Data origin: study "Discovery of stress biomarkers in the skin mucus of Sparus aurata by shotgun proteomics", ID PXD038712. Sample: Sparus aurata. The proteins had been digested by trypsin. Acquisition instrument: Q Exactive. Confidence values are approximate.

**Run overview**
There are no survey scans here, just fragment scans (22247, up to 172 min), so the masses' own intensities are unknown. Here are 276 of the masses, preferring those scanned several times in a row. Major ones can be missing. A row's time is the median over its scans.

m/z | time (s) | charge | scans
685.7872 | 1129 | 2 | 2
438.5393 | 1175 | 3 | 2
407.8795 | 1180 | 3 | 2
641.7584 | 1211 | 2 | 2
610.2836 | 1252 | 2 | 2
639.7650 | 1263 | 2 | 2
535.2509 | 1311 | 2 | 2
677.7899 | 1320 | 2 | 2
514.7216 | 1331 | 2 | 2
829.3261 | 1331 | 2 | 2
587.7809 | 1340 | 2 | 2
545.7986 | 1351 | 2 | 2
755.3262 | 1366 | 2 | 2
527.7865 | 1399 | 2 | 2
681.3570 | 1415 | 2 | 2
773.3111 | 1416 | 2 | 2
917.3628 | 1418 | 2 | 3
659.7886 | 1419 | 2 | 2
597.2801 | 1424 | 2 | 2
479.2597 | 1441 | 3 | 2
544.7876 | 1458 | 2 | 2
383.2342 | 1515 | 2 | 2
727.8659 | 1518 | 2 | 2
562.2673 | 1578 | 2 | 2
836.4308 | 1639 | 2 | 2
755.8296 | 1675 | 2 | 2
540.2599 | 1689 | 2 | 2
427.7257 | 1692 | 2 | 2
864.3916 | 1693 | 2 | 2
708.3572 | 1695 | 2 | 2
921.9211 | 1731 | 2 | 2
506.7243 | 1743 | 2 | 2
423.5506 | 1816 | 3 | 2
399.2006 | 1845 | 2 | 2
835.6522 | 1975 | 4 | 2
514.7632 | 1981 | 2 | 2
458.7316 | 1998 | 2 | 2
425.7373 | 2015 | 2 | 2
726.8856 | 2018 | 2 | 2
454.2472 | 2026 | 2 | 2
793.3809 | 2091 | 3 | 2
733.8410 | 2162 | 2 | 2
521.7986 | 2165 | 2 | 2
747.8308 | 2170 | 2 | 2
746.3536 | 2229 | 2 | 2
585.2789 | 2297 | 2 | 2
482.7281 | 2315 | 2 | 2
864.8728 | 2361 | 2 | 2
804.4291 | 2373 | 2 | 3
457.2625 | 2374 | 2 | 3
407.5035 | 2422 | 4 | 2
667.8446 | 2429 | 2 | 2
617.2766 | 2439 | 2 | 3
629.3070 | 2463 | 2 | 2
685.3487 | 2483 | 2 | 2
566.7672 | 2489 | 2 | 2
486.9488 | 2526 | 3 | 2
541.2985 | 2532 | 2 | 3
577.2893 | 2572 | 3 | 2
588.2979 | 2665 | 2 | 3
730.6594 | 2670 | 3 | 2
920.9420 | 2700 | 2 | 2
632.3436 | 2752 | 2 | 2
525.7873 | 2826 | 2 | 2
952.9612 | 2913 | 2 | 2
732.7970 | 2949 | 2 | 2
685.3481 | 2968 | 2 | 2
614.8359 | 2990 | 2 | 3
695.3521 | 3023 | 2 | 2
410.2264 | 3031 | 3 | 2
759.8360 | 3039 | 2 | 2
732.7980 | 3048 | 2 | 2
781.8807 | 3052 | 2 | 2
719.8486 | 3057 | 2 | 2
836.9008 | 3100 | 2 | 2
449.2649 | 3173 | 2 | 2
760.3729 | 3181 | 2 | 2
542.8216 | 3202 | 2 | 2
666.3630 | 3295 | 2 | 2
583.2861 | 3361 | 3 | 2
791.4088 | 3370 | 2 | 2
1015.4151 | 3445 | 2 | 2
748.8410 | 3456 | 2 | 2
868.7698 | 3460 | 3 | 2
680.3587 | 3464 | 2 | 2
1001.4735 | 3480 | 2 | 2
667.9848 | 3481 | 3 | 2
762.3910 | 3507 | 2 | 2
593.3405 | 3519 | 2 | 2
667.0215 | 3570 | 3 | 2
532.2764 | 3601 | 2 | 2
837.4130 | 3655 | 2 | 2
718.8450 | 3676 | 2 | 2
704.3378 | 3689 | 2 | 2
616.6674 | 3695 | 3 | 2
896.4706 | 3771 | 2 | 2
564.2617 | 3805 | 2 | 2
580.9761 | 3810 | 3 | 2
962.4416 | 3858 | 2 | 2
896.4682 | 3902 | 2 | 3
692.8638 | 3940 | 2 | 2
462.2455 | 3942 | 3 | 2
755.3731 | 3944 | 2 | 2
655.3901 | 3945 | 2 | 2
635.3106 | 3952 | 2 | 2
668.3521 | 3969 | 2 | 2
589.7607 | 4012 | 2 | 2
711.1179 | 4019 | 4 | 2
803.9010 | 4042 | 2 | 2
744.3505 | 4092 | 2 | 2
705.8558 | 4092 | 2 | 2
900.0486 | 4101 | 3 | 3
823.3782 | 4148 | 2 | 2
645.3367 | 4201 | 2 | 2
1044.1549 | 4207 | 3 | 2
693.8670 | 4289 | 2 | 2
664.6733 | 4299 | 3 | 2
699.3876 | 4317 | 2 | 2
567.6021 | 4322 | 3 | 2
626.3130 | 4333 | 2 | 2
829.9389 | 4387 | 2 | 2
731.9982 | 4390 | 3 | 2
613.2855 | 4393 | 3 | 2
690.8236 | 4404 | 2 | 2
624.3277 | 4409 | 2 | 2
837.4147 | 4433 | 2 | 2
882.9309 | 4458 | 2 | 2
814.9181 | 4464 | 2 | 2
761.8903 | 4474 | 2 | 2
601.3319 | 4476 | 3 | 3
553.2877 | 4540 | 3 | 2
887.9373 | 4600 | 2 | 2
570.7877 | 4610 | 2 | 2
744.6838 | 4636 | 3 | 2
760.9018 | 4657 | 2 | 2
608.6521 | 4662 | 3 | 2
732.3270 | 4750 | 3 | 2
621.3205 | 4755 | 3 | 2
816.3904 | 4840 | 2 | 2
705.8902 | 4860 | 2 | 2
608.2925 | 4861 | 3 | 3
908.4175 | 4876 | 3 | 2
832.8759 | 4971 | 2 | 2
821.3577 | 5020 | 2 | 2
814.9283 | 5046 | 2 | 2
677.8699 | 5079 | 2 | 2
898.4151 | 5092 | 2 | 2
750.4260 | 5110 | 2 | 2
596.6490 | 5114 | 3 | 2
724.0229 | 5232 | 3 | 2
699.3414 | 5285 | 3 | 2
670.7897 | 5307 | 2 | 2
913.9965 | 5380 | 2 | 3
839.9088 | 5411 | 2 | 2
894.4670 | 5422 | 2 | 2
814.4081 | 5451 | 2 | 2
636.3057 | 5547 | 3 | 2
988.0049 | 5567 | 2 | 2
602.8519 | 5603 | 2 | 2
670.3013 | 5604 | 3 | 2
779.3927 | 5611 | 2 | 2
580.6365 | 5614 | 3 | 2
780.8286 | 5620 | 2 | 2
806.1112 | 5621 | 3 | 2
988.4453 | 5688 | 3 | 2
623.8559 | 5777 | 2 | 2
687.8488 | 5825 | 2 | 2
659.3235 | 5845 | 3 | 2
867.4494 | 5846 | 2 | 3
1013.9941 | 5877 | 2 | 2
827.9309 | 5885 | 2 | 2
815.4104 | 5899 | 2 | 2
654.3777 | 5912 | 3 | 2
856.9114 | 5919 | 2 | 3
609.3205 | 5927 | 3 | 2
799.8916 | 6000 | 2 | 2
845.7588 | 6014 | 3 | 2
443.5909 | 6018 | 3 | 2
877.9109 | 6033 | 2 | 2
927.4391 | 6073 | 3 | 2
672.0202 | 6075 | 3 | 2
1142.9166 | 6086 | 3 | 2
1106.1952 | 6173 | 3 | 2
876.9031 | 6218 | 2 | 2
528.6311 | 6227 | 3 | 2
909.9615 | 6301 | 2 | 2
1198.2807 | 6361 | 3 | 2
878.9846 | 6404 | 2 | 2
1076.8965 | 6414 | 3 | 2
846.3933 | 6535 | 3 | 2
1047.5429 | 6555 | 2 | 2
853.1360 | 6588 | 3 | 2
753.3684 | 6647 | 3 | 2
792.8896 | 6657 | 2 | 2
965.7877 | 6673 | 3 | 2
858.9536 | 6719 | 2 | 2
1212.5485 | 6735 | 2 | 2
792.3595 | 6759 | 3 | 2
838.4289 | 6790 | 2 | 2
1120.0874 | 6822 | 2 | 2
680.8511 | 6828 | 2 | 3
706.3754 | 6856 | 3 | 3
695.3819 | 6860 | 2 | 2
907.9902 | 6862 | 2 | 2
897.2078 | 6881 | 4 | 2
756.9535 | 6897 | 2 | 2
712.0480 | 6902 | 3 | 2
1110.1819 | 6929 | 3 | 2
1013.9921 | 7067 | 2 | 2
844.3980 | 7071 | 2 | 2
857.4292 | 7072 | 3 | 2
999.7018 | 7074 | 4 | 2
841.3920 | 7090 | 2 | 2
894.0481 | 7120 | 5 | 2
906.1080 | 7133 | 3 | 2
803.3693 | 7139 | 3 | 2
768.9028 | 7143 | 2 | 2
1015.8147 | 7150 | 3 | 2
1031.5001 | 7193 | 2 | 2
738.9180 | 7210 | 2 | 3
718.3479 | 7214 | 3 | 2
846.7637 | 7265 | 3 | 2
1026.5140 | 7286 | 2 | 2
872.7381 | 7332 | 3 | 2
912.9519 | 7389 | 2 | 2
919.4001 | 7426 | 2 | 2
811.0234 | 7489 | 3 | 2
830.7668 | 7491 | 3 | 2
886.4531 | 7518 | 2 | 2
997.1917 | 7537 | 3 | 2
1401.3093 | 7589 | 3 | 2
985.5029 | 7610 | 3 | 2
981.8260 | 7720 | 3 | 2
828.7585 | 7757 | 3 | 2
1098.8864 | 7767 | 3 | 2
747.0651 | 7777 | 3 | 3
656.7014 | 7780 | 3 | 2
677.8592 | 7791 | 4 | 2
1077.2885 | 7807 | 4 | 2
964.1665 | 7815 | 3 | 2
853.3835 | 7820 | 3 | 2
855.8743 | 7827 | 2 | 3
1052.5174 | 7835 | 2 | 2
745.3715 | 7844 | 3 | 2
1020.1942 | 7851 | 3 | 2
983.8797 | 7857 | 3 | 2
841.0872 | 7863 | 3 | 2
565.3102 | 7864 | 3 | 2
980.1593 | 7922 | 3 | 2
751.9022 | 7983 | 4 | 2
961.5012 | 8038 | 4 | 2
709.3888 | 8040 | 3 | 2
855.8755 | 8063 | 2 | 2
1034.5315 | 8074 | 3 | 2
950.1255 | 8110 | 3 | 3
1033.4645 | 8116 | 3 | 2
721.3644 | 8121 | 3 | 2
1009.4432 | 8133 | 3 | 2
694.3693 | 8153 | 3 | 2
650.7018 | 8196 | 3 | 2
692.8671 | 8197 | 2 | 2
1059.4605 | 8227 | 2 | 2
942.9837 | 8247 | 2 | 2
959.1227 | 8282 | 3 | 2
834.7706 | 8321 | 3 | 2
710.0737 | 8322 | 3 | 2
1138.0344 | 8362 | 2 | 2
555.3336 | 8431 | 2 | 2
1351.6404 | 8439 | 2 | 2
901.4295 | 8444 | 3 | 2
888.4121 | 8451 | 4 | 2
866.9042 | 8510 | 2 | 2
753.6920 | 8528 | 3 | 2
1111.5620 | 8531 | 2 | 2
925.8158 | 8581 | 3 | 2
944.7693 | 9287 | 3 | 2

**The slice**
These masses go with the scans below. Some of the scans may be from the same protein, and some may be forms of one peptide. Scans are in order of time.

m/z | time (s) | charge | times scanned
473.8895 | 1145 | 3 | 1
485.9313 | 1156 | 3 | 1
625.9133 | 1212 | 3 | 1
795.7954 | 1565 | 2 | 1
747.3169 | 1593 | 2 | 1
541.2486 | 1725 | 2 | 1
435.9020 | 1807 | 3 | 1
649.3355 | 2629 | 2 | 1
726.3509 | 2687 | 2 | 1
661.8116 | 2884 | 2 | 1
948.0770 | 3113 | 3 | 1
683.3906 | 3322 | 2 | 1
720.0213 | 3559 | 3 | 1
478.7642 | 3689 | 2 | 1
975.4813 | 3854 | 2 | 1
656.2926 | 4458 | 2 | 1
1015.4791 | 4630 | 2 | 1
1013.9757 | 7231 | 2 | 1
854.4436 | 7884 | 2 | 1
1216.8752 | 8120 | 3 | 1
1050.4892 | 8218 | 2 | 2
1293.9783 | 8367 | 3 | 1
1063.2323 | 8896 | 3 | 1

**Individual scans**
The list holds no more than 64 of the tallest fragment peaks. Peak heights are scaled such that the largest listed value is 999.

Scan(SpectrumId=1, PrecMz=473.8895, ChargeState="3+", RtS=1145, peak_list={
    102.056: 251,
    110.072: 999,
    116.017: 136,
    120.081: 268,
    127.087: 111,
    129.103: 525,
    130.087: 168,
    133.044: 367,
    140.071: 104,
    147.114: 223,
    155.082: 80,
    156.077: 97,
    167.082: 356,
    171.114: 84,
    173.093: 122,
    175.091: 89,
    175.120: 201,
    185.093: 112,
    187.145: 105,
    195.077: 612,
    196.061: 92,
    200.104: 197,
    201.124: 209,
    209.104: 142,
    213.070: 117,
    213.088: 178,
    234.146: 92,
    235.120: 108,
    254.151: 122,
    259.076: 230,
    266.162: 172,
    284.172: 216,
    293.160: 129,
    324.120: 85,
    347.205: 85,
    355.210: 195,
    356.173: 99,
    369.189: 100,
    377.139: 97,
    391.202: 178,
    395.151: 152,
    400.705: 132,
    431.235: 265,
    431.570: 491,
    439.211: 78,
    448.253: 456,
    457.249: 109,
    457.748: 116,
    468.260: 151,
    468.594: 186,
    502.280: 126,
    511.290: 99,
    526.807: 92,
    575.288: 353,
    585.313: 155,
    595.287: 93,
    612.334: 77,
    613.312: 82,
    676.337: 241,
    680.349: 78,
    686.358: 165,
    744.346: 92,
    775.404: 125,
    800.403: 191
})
Proposed sequence: EM[+15.9949]ETLNTHTTAR (confidence 0.99)
Source protein: RAD50 double strand break repair protein (RAD50, A0A671V2P3)
Ions assigned: 102.056 a1, 110.072 Imm-H, 175.120 y1, 213.088 b2-64, 259.076 b2-18, 293.160 y5^2, 347.205 y3, 400.705 y7^2, 448.253 y4, 457.249 y8^2, 457.748 y8^2 M+1, 585.313 y5, 686.358 y6, 800.403 y7

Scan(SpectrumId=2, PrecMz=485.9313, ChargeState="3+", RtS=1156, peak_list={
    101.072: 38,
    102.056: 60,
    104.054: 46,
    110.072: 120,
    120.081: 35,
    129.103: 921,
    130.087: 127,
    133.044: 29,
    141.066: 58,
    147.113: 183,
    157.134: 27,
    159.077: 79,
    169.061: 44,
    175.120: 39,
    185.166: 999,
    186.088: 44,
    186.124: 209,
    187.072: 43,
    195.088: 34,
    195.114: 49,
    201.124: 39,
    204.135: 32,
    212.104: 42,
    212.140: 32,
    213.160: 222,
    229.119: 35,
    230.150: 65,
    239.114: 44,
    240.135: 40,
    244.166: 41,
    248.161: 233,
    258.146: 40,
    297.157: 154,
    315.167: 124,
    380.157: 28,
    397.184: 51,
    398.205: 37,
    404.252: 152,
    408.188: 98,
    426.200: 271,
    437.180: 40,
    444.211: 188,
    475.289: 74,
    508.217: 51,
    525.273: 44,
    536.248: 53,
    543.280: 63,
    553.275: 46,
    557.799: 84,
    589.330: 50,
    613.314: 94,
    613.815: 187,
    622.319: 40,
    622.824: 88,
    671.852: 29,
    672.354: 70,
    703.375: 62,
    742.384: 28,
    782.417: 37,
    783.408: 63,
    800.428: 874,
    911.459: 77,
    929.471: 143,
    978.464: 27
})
Proposed sequence: LVEGKEPNNAGVTK (confidence 0.99)
Source protein: Tubulin polymerization-promoting protein family member 3 (TPPP3, A0A671UNR2)
Ions assigned: 102.056 Imm-E, 129.103 y1-18, 130.087 y1-17, 147.113 y1, 159.077 internal-EG-28, 169.061 internal-EG-18, 185.166 a2, 186.088 internal-NA, 186.124 internal-GK, 187.072 internal-EG, 201.124 internal-VT, 212.104 internal-PN, 213.160 b2, 229.119 internal-VE, 230.150 y2-18, 240.135 internal-KE-18, 248.161 y2, 258.146 internal-KE, 297.157 internal-EGK-18, 315.167 internal-EGK, 397.184 internal-PNNA, 404.252 y4, 444.211 internal-EGKE, 475.289 y5, 553.275 internal-PNNAGV, 557.799 y11^2, 589.330 y6, 613.314 y12-18^2, 622.319 y12^2, 671.852 y13^2, 703.375 y7, 782.417 y8-18, 783.408 y8-17, 800.428 y8, 911.459 y9-18, 929.471 y9

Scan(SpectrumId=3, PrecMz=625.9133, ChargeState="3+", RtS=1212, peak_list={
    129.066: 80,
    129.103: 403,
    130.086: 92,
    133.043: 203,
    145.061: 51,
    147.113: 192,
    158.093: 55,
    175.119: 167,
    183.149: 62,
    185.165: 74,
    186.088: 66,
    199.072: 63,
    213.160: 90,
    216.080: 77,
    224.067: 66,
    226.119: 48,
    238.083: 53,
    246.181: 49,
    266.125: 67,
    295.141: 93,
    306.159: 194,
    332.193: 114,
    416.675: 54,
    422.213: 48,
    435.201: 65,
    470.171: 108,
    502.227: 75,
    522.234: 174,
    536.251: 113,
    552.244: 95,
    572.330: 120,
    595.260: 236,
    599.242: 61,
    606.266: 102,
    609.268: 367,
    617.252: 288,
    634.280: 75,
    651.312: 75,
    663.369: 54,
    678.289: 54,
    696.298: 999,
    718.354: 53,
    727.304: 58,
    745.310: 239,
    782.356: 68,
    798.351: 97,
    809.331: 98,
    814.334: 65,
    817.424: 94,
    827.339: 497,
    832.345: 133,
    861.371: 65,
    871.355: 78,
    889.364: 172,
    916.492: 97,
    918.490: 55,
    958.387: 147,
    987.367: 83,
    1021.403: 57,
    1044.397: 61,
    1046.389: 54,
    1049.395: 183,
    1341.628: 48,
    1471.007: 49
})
Proposed sequence: ERDTDQSGC[+57.0215]MSSSEMR (confidence 0.99)
Source protein: Calpain-2 catalytic subunit (LOC115597147, A0A671YMV5)
Ions assigned: 133.043 Imm-C(cam), 145.061 internal-SG, 158.093 y1-17, 175.119 y1, 306.159 y2, 416.675 b7^2, 435.201 y3, 502.227 b4, 522.234 y4, 599.242 b5-18, 609.268 y5, 617.252 b5, 678.289 y6-18, 696.298 y6, 727.304 b6-18, 745.310 b6, 809.331 y7-18, 814.334 b7-18, 827.339 y7, 832.345 b7, 861.371 a8, 871.355 b8-18, 889.364 b8, 987.367 y8, 1021.403 a9, 1044.397 y9, 1049.395 b9

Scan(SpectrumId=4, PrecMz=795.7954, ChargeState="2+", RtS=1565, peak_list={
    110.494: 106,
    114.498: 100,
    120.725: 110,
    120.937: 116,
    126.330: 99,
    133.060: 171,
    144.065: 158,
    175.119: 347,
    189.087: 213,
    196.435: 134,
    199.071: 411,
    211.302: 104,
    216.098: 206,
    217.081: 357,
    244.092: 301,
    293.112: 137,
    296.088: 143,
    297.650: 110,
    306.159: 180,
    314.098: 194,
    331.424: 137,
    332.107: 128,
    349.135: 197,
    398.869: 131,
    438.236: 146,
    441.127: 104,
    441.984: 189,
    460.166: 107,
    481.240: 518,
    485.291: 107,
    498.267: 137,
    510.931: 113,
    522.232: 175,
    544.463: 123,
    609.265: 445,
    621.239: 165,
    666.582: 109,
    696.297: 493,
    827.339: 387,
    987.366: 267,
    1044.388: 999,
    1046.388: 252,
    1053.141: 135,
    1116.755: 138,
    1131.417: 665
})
Relative to scan 3, the neutral mass is about 285.14 Da lighter. The peaks in common include that scan's y1, y2, y4, y5, y6, y7, y8 and y9. Shifted by that mass: scan 3's b4 to 217.081 (b2 here), b5 to 332.107 (b3 here), b6 to 460.166 (b4 here).
Proposed sequence: DTDQSGC[+57.0215]MSSSEMR (confidence 0.99)
Source protein: Calpain-2 catalytic subunit (LOC115597147, A0A671YMV5)
Ions assigned: 175.119 y1, 189.087 a2, 199.071 b2-18, 216.098 internal-QS, 217.081 b2, 244.092 internal-DQ, 306.159 y2, 314.098 b3-18, 332.107 b3, 460.166 b4, 522.232 y4, 609.265 y5, 621.239 y11-18^2, 696.297 y6, 827.339 y7, 987.366 y8, 1044.388 y9, 1131.417 y10

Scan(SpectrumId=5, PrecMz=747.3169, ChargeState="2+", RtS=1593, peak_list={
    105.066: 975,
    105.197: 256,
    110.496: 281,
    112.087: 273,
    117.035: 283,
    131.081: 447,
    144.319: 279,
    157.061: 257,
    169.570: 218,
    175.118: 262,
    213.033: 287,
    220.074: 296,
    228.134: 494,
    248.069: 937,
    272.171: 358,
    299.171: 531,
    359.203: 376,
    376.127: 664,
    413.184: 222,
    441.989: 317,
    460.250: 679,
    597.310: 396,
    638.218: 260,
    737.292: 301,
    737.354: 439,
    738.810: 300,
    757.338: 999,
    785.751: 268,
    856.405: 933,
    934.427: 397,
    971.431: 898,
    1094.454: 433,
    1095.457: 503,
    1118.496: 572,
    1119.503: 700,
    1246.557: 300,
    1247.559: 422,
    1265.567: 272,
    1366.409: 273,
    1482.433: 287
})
Proposed sequence: SC[+57.0215]QFDVC[+57.0215]HTSPR (confidence 0.99)
Source protein: Mucin-2-like (A0A671WQB2)
Ions assigned: 112.087 Imm-R-17, 175.118 y1, 220.074 a2, 248.069 b2, 272.171 y2, 359.203 y3, 376.127 b3, 460.250 y4, 597.310 y5, 638.218 b5, 737.292 b6, 757.338 y6, 856.405 y7, 971.431 y8, 1118.496 y9, 1119.503 y9 M+1, 1246.557 y10, 1247.559 y10 M+1

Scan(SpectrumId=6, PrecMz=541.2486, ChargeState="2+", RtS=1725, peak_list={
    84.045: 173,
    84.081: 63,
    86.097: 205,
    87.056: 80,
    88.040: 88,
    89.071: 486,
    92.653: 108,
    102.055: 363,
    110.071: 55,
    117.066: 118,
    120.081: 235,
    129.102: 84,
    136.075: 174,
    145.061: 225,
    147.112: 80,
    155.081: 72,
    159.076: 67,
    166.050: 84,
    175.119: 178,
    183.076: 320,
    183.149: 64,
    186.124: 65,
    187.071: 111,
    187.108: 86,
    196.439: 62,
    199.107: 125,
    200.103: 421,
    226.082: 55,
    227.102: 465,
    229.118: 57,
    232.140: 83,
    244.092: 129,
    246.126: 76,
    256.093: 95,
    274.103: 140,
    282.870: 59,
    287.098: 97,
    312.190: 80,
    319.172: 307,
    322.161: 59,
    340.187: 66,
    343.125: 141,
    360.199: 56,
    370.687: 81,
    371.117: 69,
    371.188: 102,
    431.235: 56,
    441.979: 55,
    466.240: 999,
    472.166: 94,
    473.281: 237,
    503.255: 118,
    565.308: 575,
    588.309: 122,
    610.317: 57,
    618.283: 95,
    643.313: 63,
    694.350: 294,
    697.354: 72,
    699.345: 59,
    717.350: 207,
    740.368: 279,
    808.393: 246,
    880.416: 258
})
Proposed sequence: SGENEVFSGR (confidence 0.99)
Source protein: Eukaryotic translation initiation factor 4B (EIF4B, A0A671XHA2)
Ions assigned: 84.045 Imm-E-18, 87.056 Imm-N, 102.055 Imm-E, 117.066 a2, 120.081 Imm-F, 145.061 b2, 175.119 y1, 232.140 y2, 256.093 b3-18, 274.103 b3, 319.172 y3, 371.117 b4-17, 466.240 y4, 565.308 y5, 694.350 y6, 808.393 y7
Probable co-eluting peptide: AQYEDIANR/2 at m/z 540.26, with 200.103 b2, 360.199 y3, 473.281 y4, 588.309 y5, 717.350 y6, 880.416 y7

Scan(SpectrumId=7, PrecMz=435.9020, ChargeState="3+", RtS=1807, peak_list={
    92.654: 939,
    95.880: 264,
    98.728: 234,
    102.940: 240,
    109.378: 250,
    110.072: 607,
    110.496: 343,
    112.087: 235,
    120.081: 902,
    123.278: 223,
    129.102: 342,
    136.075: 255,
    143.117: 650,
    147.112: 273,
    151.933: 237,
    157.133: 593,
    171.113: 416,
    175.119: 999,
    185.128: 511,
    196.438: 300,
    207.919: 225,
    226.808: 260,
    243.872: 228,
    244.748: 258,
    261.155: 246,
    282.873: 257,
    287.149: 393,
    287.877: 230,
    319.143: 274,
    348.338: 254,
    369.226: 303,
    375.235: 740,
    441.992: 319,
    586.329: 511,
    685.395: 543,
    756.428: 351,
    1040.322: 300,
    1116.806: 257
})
Proposed sequence: not identified

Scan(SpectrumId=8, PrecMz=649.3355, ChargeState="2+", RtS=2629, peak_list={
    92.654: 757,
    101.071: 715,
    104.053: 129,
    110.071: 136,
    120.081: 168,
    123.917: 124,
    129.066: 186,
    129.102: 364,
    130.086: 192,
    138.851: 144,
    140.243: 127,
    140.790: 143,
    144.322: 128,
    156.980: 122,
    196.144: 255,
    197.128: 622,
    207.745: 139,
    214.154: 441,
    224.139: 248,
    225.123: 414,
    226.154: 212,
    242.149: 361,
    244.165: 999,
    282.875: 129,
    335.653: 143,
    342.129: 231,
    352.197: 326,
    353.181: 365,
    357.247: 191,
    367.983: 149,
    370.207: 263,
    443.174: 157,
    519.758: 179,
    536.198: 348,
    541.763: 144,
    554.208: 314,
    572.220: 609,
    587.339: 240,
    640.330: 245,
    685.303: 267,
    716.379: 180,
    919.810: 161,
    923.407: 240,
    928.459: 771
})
Proposed sequence: QLQPDETEIPK (confidence 0.99)
Source protein: a variant or close relative of Nuclear GTPase SLIP-GC-like (LOC115575308, A0A671Y207)
Ions assigned: 101.071 a1, 129.102 y1-18, 130.086 y1-17, 214.154 a2, 224.139 b2-18, 225.123 b2-17, 226.154 y2-18, 242.149 b2, 244.165 y2, 342.129 internal-PDE, 352.197 b3-18, 353.181 b3-17, 357.247 y3, 370.207 b3, 443.174 internal-PDET, 519.758 y9-18^2, 572.220 internal-PDETE, 587.339 y5, 640.330 precursor-18^2, 685.303 internal-PDETEI, 716.379 y6, 923.407 b8-18, 928.459 y8

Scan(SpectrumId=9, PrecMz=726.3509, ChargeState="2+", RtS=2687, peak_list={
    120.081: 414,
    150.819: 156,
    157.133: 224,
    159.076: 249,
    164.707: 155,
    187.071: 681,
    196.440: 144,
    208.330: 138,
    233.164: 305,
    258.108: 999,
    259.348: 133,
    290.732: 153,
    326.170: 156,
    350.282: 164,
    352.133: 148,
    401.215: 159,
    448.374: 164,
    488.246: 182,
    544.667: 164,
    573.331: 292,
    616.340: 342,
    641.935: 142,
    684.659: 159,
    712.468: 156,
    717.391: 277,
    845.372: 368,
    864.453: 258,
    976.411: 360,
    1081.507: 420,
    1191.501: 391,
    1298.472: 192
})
Proposed sequence: GEAIGC[+57.0215]FTPQ[+0.9840]SRK (confidence 0.80); or GEAIGC[+57.0215]FTPQSR[+0.9840]K (confidence 0.05)
The doubt is over which residue is modified.
Source protein: Plakophilin 3a (PKP3, A0A671U3G5)
Ions assigned for the leading candidate: 120.081 Imm-F, 159.076 a2, 187.071 b2, 258.108 b3, 616.340 y5, 717.391 y6, 864.453 y7, 1081.507 y9

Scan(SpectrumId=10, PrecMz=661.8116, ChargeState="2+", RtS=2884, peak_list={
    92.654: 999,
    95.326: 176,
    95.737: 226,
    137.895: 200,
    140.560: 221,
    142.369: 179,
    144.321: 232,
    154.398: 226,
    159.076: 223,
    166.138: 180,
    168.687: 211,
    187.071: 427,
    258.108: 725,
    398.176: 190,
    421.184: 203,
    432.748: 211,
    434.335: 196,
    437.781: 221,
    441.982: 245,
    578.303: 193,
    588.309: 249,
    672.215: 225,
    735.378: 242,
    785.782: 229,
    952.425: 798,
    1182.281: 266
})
Proposed sequence: GEAIGC[+57.0215]FTPQSR (confidence 0.90)
Source protein: Plakophilin 3a (PKP3, A0A671U3G5)
Ions assigned: 159.076 a2, 187.071 b2, 258.108 b3, 588.309 y5, 735.378 y6, 952.425 y8

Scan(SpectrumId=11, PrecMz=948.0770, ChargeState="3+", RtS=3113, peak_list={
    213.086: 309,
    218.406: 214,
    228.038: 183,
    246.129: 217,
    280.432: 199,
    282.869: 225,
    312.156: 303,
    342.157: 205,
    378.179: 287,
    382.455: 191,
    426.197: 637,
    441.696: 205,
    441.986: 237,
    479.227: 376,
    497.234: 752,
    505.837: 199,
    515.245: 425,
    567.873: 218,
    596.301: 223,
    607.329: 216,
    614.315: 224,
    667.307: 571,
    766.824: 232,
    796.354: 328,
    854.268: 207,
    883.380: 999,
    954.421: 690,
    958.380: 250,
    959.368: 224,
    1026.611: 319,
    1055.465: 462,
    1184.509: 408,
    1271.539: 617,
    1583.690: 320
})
Proposed sequence: SVDAAAVTSDNNDPDVSETASESTTC[+57.0215]AK (confidence 0.90)
Source protein: Serine/threonine protein phosphatase 2A regulatory subunit (PPP2R5A, A0A671VE42)
Ions assigned: 213.086 internal-DP, 312.156 internal-PDV, 378.179 y3, 426.197 b5-18, 479.227 y4, 497.234 b6-18, 515.245 b6, 596.301 b7-18, 614.315 b7, 667.307 y6, 796.354 y7, 883.380 y8, 954.421 y9, 1055.465 y10, 1184.509 y11, 1271.539 y12

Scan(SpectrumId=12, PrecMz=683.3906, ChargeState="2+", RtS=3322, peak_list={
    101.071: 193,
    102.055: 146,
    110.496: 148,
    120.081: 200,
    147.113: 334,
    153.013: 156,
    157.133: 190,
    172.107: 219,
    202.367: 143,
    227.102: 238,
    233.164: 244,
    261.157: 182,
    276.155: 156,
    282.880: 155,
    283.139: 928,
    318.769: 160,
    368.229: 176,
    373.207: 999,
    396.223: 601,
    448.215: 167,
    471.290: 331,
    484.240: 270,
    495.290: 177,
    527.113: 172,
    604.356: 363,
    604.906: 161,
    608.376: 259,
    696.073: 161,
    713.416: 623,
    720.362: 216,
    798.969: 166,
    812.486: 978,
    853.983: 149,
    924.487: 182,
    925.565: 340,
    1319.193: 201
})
Proposed sequence: ASPGQIVIVQPEK (confidence 0.99)
Source protein: Protein disulfide-isomerase A4 (PDIA4, A0A671WKI0)
Ions assigned: 101.071 Imm-Q, 102.055 Imm-E, 147.113 y1, 276.155 y2, 283.139 internal-PGQ, 373.207 y3, 396.223 internal-PGQI, 484.240 y4-17, 495.290 internal-PGQIV, 604.356 y11^2, 608.376 internal-PGQIVI, 713.416 y6, 812.486 y7, 925.565 y8

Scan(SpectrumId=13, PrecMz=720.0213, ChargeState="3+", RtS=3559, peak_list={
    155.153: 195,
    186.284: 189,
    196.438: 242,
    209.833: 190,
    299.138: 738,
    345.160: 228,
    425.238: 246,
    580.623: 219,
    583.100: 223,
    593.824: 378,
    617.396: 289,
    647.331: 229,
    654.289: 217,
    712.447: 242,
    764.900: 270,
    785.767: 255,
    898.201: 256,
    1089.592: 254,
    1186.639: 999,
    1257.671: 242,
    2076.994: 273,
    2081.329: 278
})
Proposed sequence: YYTELC[+57.0215]AAPGNSDVTQLKK (confidence 0.60)
Source protein: Phosphoglucomutase 2 (PGM2, A0A671TY70), if the peptide is right
Ions assigned: 299.138 a2, 345.160 internal-LC[+57.0215]A, 593.824 y11^2, 617.396 y5, 1089.592 y10, 1186.639 y11, 1257.671 y12

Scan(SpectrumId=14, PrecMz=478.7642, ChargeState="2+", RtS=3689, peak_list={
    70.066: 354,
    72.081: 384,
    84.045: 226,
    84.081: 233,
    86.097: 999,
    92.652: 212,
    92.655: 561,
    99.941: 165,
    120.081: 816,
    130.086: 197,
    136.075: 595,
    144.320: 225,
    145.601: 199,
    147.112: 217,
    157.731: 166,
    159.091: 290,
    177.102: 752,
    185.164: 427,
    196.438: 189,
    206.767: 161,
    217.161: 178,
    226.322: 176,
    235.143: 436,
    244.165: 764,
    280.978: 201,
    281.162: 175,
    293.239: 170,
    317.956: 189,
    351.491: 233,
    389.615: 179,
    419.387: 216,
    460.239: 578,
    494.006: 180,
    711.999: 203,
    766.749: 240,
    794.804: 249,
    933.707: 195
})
Proposed sequence: unidentified

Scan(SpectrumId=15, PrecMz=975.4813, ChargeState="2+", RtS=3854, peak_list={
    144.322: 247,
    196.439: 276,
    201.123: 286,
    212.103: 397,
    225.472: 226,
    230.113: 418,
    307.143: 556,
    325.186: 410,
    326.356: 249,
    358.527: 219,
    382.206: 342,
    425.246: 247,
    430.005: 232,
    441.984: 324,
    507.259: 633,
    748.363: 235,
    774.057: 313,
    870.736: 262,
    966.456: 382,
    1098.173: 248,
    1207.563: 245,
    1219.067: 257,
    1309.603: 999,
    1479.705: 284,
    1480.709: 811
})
Proposed sequence: AASLQGLSQQDTTAASLC[+57.0215]K (confidence 0.90)
Source protein: Chromosome 17 open reading frame 75 (C17orf75, A0A671X414)
Ions assigned: 201.123 internal-SL, 212.103 b3-18, 230.113 b3, 307.143 y2, 325.186 b4-18, 507.259 y4, 966.456 y9, 1309.603 y12, 1479.705 y14

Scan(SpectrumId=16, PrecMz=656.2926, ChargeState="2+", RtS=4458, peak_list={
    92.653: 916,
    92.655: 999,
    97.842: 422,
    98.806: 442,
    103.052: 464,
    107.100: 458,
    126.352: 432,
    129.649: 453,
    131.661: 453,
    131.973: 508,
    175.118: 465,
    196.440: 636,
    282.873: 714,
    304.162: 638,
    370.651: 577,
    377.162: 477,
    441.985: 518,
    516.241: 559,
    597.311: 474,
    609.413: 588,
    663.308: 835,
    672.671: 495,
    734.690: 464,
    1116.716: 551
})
Proposed sequence: GC[+57.0215]GFVQFPDER (confidence 0.90)
Source protein: tRNA selenocysteine 1-associated protein 1 (TRNAU1AP, A0A671VFW3)
Ions assigned: 175.118 y1, 304.162 y2, 516.241 y4, 663.308 y5

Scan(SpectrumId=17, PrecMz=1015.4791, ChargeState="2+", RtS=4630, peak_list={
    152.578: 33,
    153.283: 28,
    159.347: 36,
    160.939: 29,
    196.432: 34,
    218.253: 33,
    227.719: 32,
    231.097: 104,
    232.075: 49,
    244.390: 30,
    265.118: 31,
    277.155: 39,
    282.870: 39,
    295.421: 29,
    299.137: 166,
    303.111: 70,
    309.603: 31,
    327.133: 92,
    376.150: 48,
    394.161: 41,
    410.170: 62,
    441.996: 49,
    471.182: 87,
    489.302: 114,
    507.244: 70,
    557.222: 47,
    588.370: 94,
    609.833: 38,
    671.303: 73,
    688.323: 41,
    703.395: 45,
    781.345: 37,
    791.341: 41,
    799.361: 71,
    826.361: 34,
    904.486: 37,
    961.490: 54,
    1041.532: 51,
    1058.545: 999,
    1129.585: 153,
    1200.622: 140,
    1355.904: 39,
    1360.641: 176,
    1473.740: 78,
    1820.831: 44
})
Proposed sequence: YYTELC[+57.0215]AAPGNSDVTQLK (confidence 0.99)
Source protein: Phosphoglucomutase 2 (PGM2, A0A671TY70)
Ions assigned: 231.097 internal-TE, 232.075 internal-C[+57.0215]A, 265.118 internal-YT, 299.137 a2, 303.111 internal-C[+57.0215]AA, 327.133 b2, 376.150 internal-YTE-18, 394.161 internal-YTE, 410.170 b3-18, 471.182 internal-PGNSD, 489.302 y4, 507.244 internal-YTEL, 557.222 b4, 588.370 y5, 703.395 y6, 904.486 y8, 961.490 y9, 1041.532 y10-17, 1058.545 y10, 1129.585 y11, 1200.622 y12, 1360.641 y13, 1473.740 y14

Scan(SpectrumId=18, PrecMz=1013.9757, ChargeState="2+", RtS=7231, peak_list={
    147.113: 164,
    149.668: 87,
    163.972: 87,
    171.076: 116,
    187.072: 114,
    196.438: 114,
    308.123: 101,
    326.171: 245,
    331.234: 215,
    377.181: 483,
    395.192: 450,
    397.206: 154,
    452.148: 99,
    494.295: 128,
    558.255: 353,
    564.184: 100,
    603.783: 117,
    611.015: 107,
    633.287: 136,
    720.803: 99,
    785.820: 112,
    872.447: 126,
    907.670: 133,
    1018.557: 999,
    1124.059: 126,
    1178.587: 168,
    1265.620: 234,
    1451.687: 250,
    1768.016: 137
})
Proposed sequence: [-17.0265]-QLTSYGESC[+57.0215]PGLEQYAIK (confidence 0.99)
Source protein: T-complex protein 1 subunit theta (CCT8, A0A671WRU4)
Ions assigned: 147.113 y1, 187.072 internal-GE, 308.123 internal-SYG, 326.171 b3, 331.234 y3, 395.192 b4-18, 397.206 internal-PGLE, 494.295 y4, 558.255 b5-18, 633.287 b6, 1018.557 y9, 1178.587 y10, 1265.620 y11, 1451.687 y13

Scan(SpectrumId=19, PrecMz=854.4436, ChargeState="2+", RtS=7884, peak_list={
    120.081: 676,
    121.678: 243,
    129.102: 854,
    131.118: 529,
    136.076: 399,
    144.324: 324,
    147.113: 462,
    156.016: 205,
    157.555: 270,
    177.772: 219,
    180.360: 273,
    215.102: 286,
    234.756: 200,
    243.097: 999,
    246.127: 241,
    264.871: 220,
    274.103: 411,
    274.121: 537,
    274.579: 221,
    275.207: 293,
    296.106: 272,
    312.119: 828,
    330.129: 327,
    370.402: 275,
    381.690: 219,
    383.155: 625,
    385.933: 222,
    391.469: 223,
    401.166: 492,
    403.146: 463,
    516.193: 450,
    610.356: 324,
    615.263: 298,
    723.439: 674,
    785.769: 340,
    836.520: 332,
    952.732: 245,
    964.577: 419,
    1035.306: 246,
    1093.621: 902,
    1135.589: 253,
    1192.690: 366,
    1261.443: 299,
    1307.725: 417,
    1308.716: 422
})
Proposed sequence: [+42.0106]-AESADVEQLLTSFKK (confidence 0.99)
Source protein: Tubulin polymerization-promoting protein family member 3 (TPPP3, A0A671UNR2)
Ions assigned: 120.081 Imm-F, 129.102 y1-18, 147.113 y1, 215.102 a2, 243.097 b2, 274.103 internal-SAD, 275.207 y2, 312.119 b3-18, 330.129 b3, 383.155 b4-18, 401.166 b4, 403.146 internal-ESAD, 516.193 b5, 610.356 y5, 615.263 b6, 723.439 y6, 836.520 y7, 964.577 y8, 1093.621 y9, 1192.690 y10, 1307.725 y11

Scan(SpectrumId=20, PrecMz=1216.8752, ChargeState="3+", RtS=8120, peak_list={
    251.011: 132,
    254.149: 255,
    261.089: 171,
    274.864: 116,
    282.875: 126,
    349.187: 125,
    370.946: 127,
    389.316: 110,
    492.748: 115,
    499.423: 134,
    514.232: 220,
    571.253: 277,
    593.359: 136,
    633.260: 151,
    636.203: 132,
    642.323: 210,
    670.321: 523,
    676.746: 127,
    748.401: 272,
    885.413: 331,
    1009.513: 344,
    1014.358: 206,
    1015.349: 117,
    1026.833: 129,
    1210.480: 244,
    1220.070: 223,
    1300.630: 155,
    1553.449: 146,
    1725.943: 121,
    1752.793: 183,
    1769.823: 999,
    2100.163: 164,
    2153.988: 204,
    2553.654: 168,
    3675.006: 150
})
Proposed sequence: C[+57.0215]WSSDTYNPVPGVMEGVPSGNNYQGGFGTQLMAK (confidence 0.60)
Source protein: 3-hydroxyisobutyrate dehydrogenase (HIBADH, A0A671UV77), if the peptide is right
Ions assigned: 254.149 internal-VPG, 261.089 internal-ME, 349.187 y3, 514.232 internal-PGVME, 571.253 internal-PGVMEG, 633.260 internal-PSGNNY, 636.203 b5, 748.401 y7, 885.413 y17^2, 1009.513 y10, 1014.358 b8, 1210.480 b10, 1220.070 y24^2, 1300.630 y12, 1752.793 y17-17, 1769.823 y17

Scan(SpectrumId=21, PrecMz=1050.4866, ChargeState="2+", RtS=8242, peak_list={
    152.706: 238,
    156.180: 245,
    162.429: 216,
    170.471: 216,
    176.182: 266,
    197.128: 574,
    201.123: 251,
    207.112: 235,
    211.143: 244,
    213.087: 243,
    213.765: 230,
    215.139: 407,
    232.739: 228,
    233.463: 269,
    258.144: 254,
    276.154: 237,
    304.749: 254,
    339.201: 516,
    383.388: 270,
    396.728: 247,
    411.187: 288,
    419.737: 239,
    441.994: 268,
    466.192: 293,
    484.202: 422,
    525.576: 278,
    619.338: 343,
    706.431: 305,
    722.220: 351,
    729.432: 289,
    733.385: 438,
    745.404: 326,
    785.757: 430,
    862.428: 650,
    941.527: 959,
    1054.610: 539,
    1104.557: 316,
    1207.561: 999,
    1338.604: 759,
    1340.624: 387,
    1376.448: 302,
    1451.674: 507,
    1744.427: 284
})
Proposed sequence: EIGSDFLMCEIENGGTLGSK (confidence 0.90)
Source protein: Pyruvate kinase (PKM, A0A671VT28)
Ions assigned: 215.139 a2, 258.144 internal-IGS, 484.202 b5-18, 619.338 y7, 733.385 y8, 862.428 y9, 1104.557 y11, 1207.561 y12, 1338.604 y13, 1451.674 y14

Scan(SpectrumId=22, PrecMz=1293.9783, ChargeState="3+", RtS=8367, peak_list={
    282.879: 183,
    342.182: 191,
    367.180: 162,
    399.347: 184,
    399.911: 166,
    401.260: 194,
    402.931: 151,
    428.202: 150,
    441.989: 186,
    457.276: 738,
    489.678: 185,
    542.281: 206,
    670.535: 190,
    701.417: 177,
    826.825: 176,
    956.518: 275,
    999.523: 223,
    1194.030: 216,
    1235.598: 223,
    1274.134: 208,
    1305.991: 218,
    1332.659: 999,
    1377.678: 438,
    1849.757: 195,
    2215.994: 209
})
Proposed sequence: VFSVGTHGITTYNPTTLEVTNQWPYGDIC[+57.0215]GIGPVGK picked at isotope +1 (confidence 0.60)
Source protein: DnaJ heat shock protein family (Hsp40) member C13 (DNAJC13, A0A671XL00), if the peptide is right
Ions assigned: 457.276 y5, 542.281 internal-PTTLE, 999.523 b10, 1235.598 y12, 1274.134 b23^2, 1332.659 y13, 1377.678 b13

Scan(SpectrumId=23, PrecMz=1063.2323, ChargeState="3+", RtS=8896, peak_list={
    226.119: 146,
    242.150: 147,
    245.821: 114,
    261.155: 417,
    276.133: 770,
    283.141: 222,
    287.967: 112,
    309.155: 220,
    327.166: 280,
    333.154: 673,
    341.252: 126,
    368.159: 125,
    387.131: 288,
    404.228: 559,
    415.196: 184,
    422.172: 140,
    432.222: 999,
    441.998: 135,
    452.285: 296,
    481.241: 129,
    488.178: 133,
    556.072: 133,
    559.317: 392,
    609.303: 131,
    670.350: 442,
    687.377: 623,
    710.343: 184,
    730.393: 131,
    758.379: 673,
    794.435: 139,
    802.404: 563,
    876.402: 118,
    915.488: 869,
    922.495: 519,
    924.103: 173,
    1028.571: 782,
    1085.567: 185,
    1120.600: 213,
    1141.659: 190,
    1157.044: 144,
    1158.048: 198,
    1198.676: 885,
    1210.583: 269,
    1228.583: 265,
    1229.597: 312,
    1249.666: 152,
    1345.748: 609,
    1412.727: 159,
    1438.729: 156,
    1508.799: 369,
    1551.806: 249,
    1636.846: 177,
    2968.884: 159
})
Proposed sequence: FQGVPTQPGQTSPLLQYFGILLDQGQLNK (confidence 0.99)
Source protein: Clathrin heavy chain (cltca, A0A671V0B5)
Ions assigned: 226.119 internal-QP, 242.150 internal-LQ, 261.155 y2, 276.133 b2, 283.141 internal-QPG, 309.155 internal-PTQ-18, 327.166 internal-PTQ, 333.154 b3, 368.159 internal-YFG, 404.228 a4, 415.196 b4-17, 432.222 b4, 452.285 internal-PLLQ, 481.241 internal-YFGI, 559.317 y5, 670.350 y6-17, 687.377 y6, 758.379 b7, 802.404 y7, 915.488 y8, 1028.571 y9, 1141.659 y10, 1198.676 y11, 1210.583 b12-18, 1228.583 b12, 1229.597 b12 M+1, 1345.748 y12, 1438.729 b14, 1508.799 y13, 1551.806 b15, 1636.846 y14

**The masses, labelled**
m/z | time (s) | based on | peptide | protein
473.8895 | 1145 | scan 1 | EM[+15.9949]ETLNTHTTAR | RAD50
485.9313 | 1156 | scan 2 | LVEGKEPNNAGVTK | TPPP3
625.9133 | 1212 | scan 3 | ERDTDQSGC[+57.0215]MSSSEMR | Calpain-2 catalytic subunit (A0A671YMV5)
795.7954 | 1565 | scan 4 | DTDQSGC[+57.0215]MSSSEMR | Calpain-2 catalytic subunit (A0A671YMV5)
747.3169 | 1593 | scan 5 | SC[+57.0215]QFDVC[+57.0215]HTSPR | Mucin-2-like (A0A671WQB2)
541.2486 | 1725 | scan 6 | SGENEVFSGR | EIF4B
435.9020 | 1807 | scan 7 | unknown | -
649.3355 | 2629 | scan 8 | QLQPDETEIPK | a variant or close relative of Nuclear GTPase SLIP-GC-like (A0A671Y207)
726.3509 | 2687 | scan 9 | GEAIGC[+57.0215]FTPQ[+0.9840]SRK (site uncertain) | PKP3
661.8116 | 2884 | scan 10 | GEAIGC[+57.0215]FTPQSR | PKP3
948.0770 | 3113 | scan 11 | SVDAAAVTSDNNDPDVSETASESTTC[+57.0215]AK | PPP2R5A
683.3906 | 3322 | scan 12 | ASPGQIVIVQPEK | PDIA4
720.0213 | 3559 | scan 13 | YYTELC[+57.0215]AAPGNSDVTQLKK (uncertain) | PGM2, if the peptide is right
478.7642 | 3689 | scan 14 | unknown | -
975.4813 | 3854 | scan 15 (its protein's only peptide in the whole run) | AASLQGLSQQDTTAASLC[+57.0215]K | C17orf75 (rests on one peptide)
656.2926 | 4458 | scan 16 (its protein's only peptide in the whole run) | GC[+57.0215]GFVQFPDER | TRNAU1AP (rests on one peptide)
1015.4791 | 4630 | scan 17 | YYTELC[+57.0215]AAPGNSDVTQLK | PGM2
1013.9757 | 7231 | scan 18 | [-17.0265]-QLTSYGESC[+57.0215]PGLEQYAIK | CCT8
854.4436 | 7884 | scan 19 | [+42.0106]-AESADVEQLLTSFKK | TPPP3
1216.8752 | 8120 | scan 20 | C[+57.0215]WSSDTYNPVPGVMEGVPSGNNYQGGFGTQLMAK (uncertain) | HIBADH, if the peptide is right
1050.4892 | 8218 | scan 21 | EIGSDFLMCEIENGGTLGSK | PKM
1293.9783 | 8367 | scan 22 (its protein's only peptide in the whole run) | VFSVGTHGITTYNPTTLEVTNQWPYGDIC[+57.0215]GIGPVGK picked at isotope +1 (uncertain) | DNAJC13, if the peptide is right (rests on one peptide)
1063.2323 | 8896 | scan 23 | FQGVPTQPGQTSPLLQYFGILLDQGQLNK | cltca

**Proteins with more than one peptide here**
- Scans 2 and 19: 2 peptides of Tubulin polymerization-promoting protein family member 3 (TPPP3, A0A671UNR2). These scans cover residues 2-16 and 102-115 of its 178 residues.
- Scans 3 and 4: 2 peptides of Calpain-2 catalytic subunit (LOC115597147, A0A671YMV5). These scans cover residues 613-628 of its 700 residues.
- Scans 9 and 10: 2 peptides of Plakophilin 3a (PKP3, A0A671U3G5). These scans cover residues 614-626 of its 849 residues.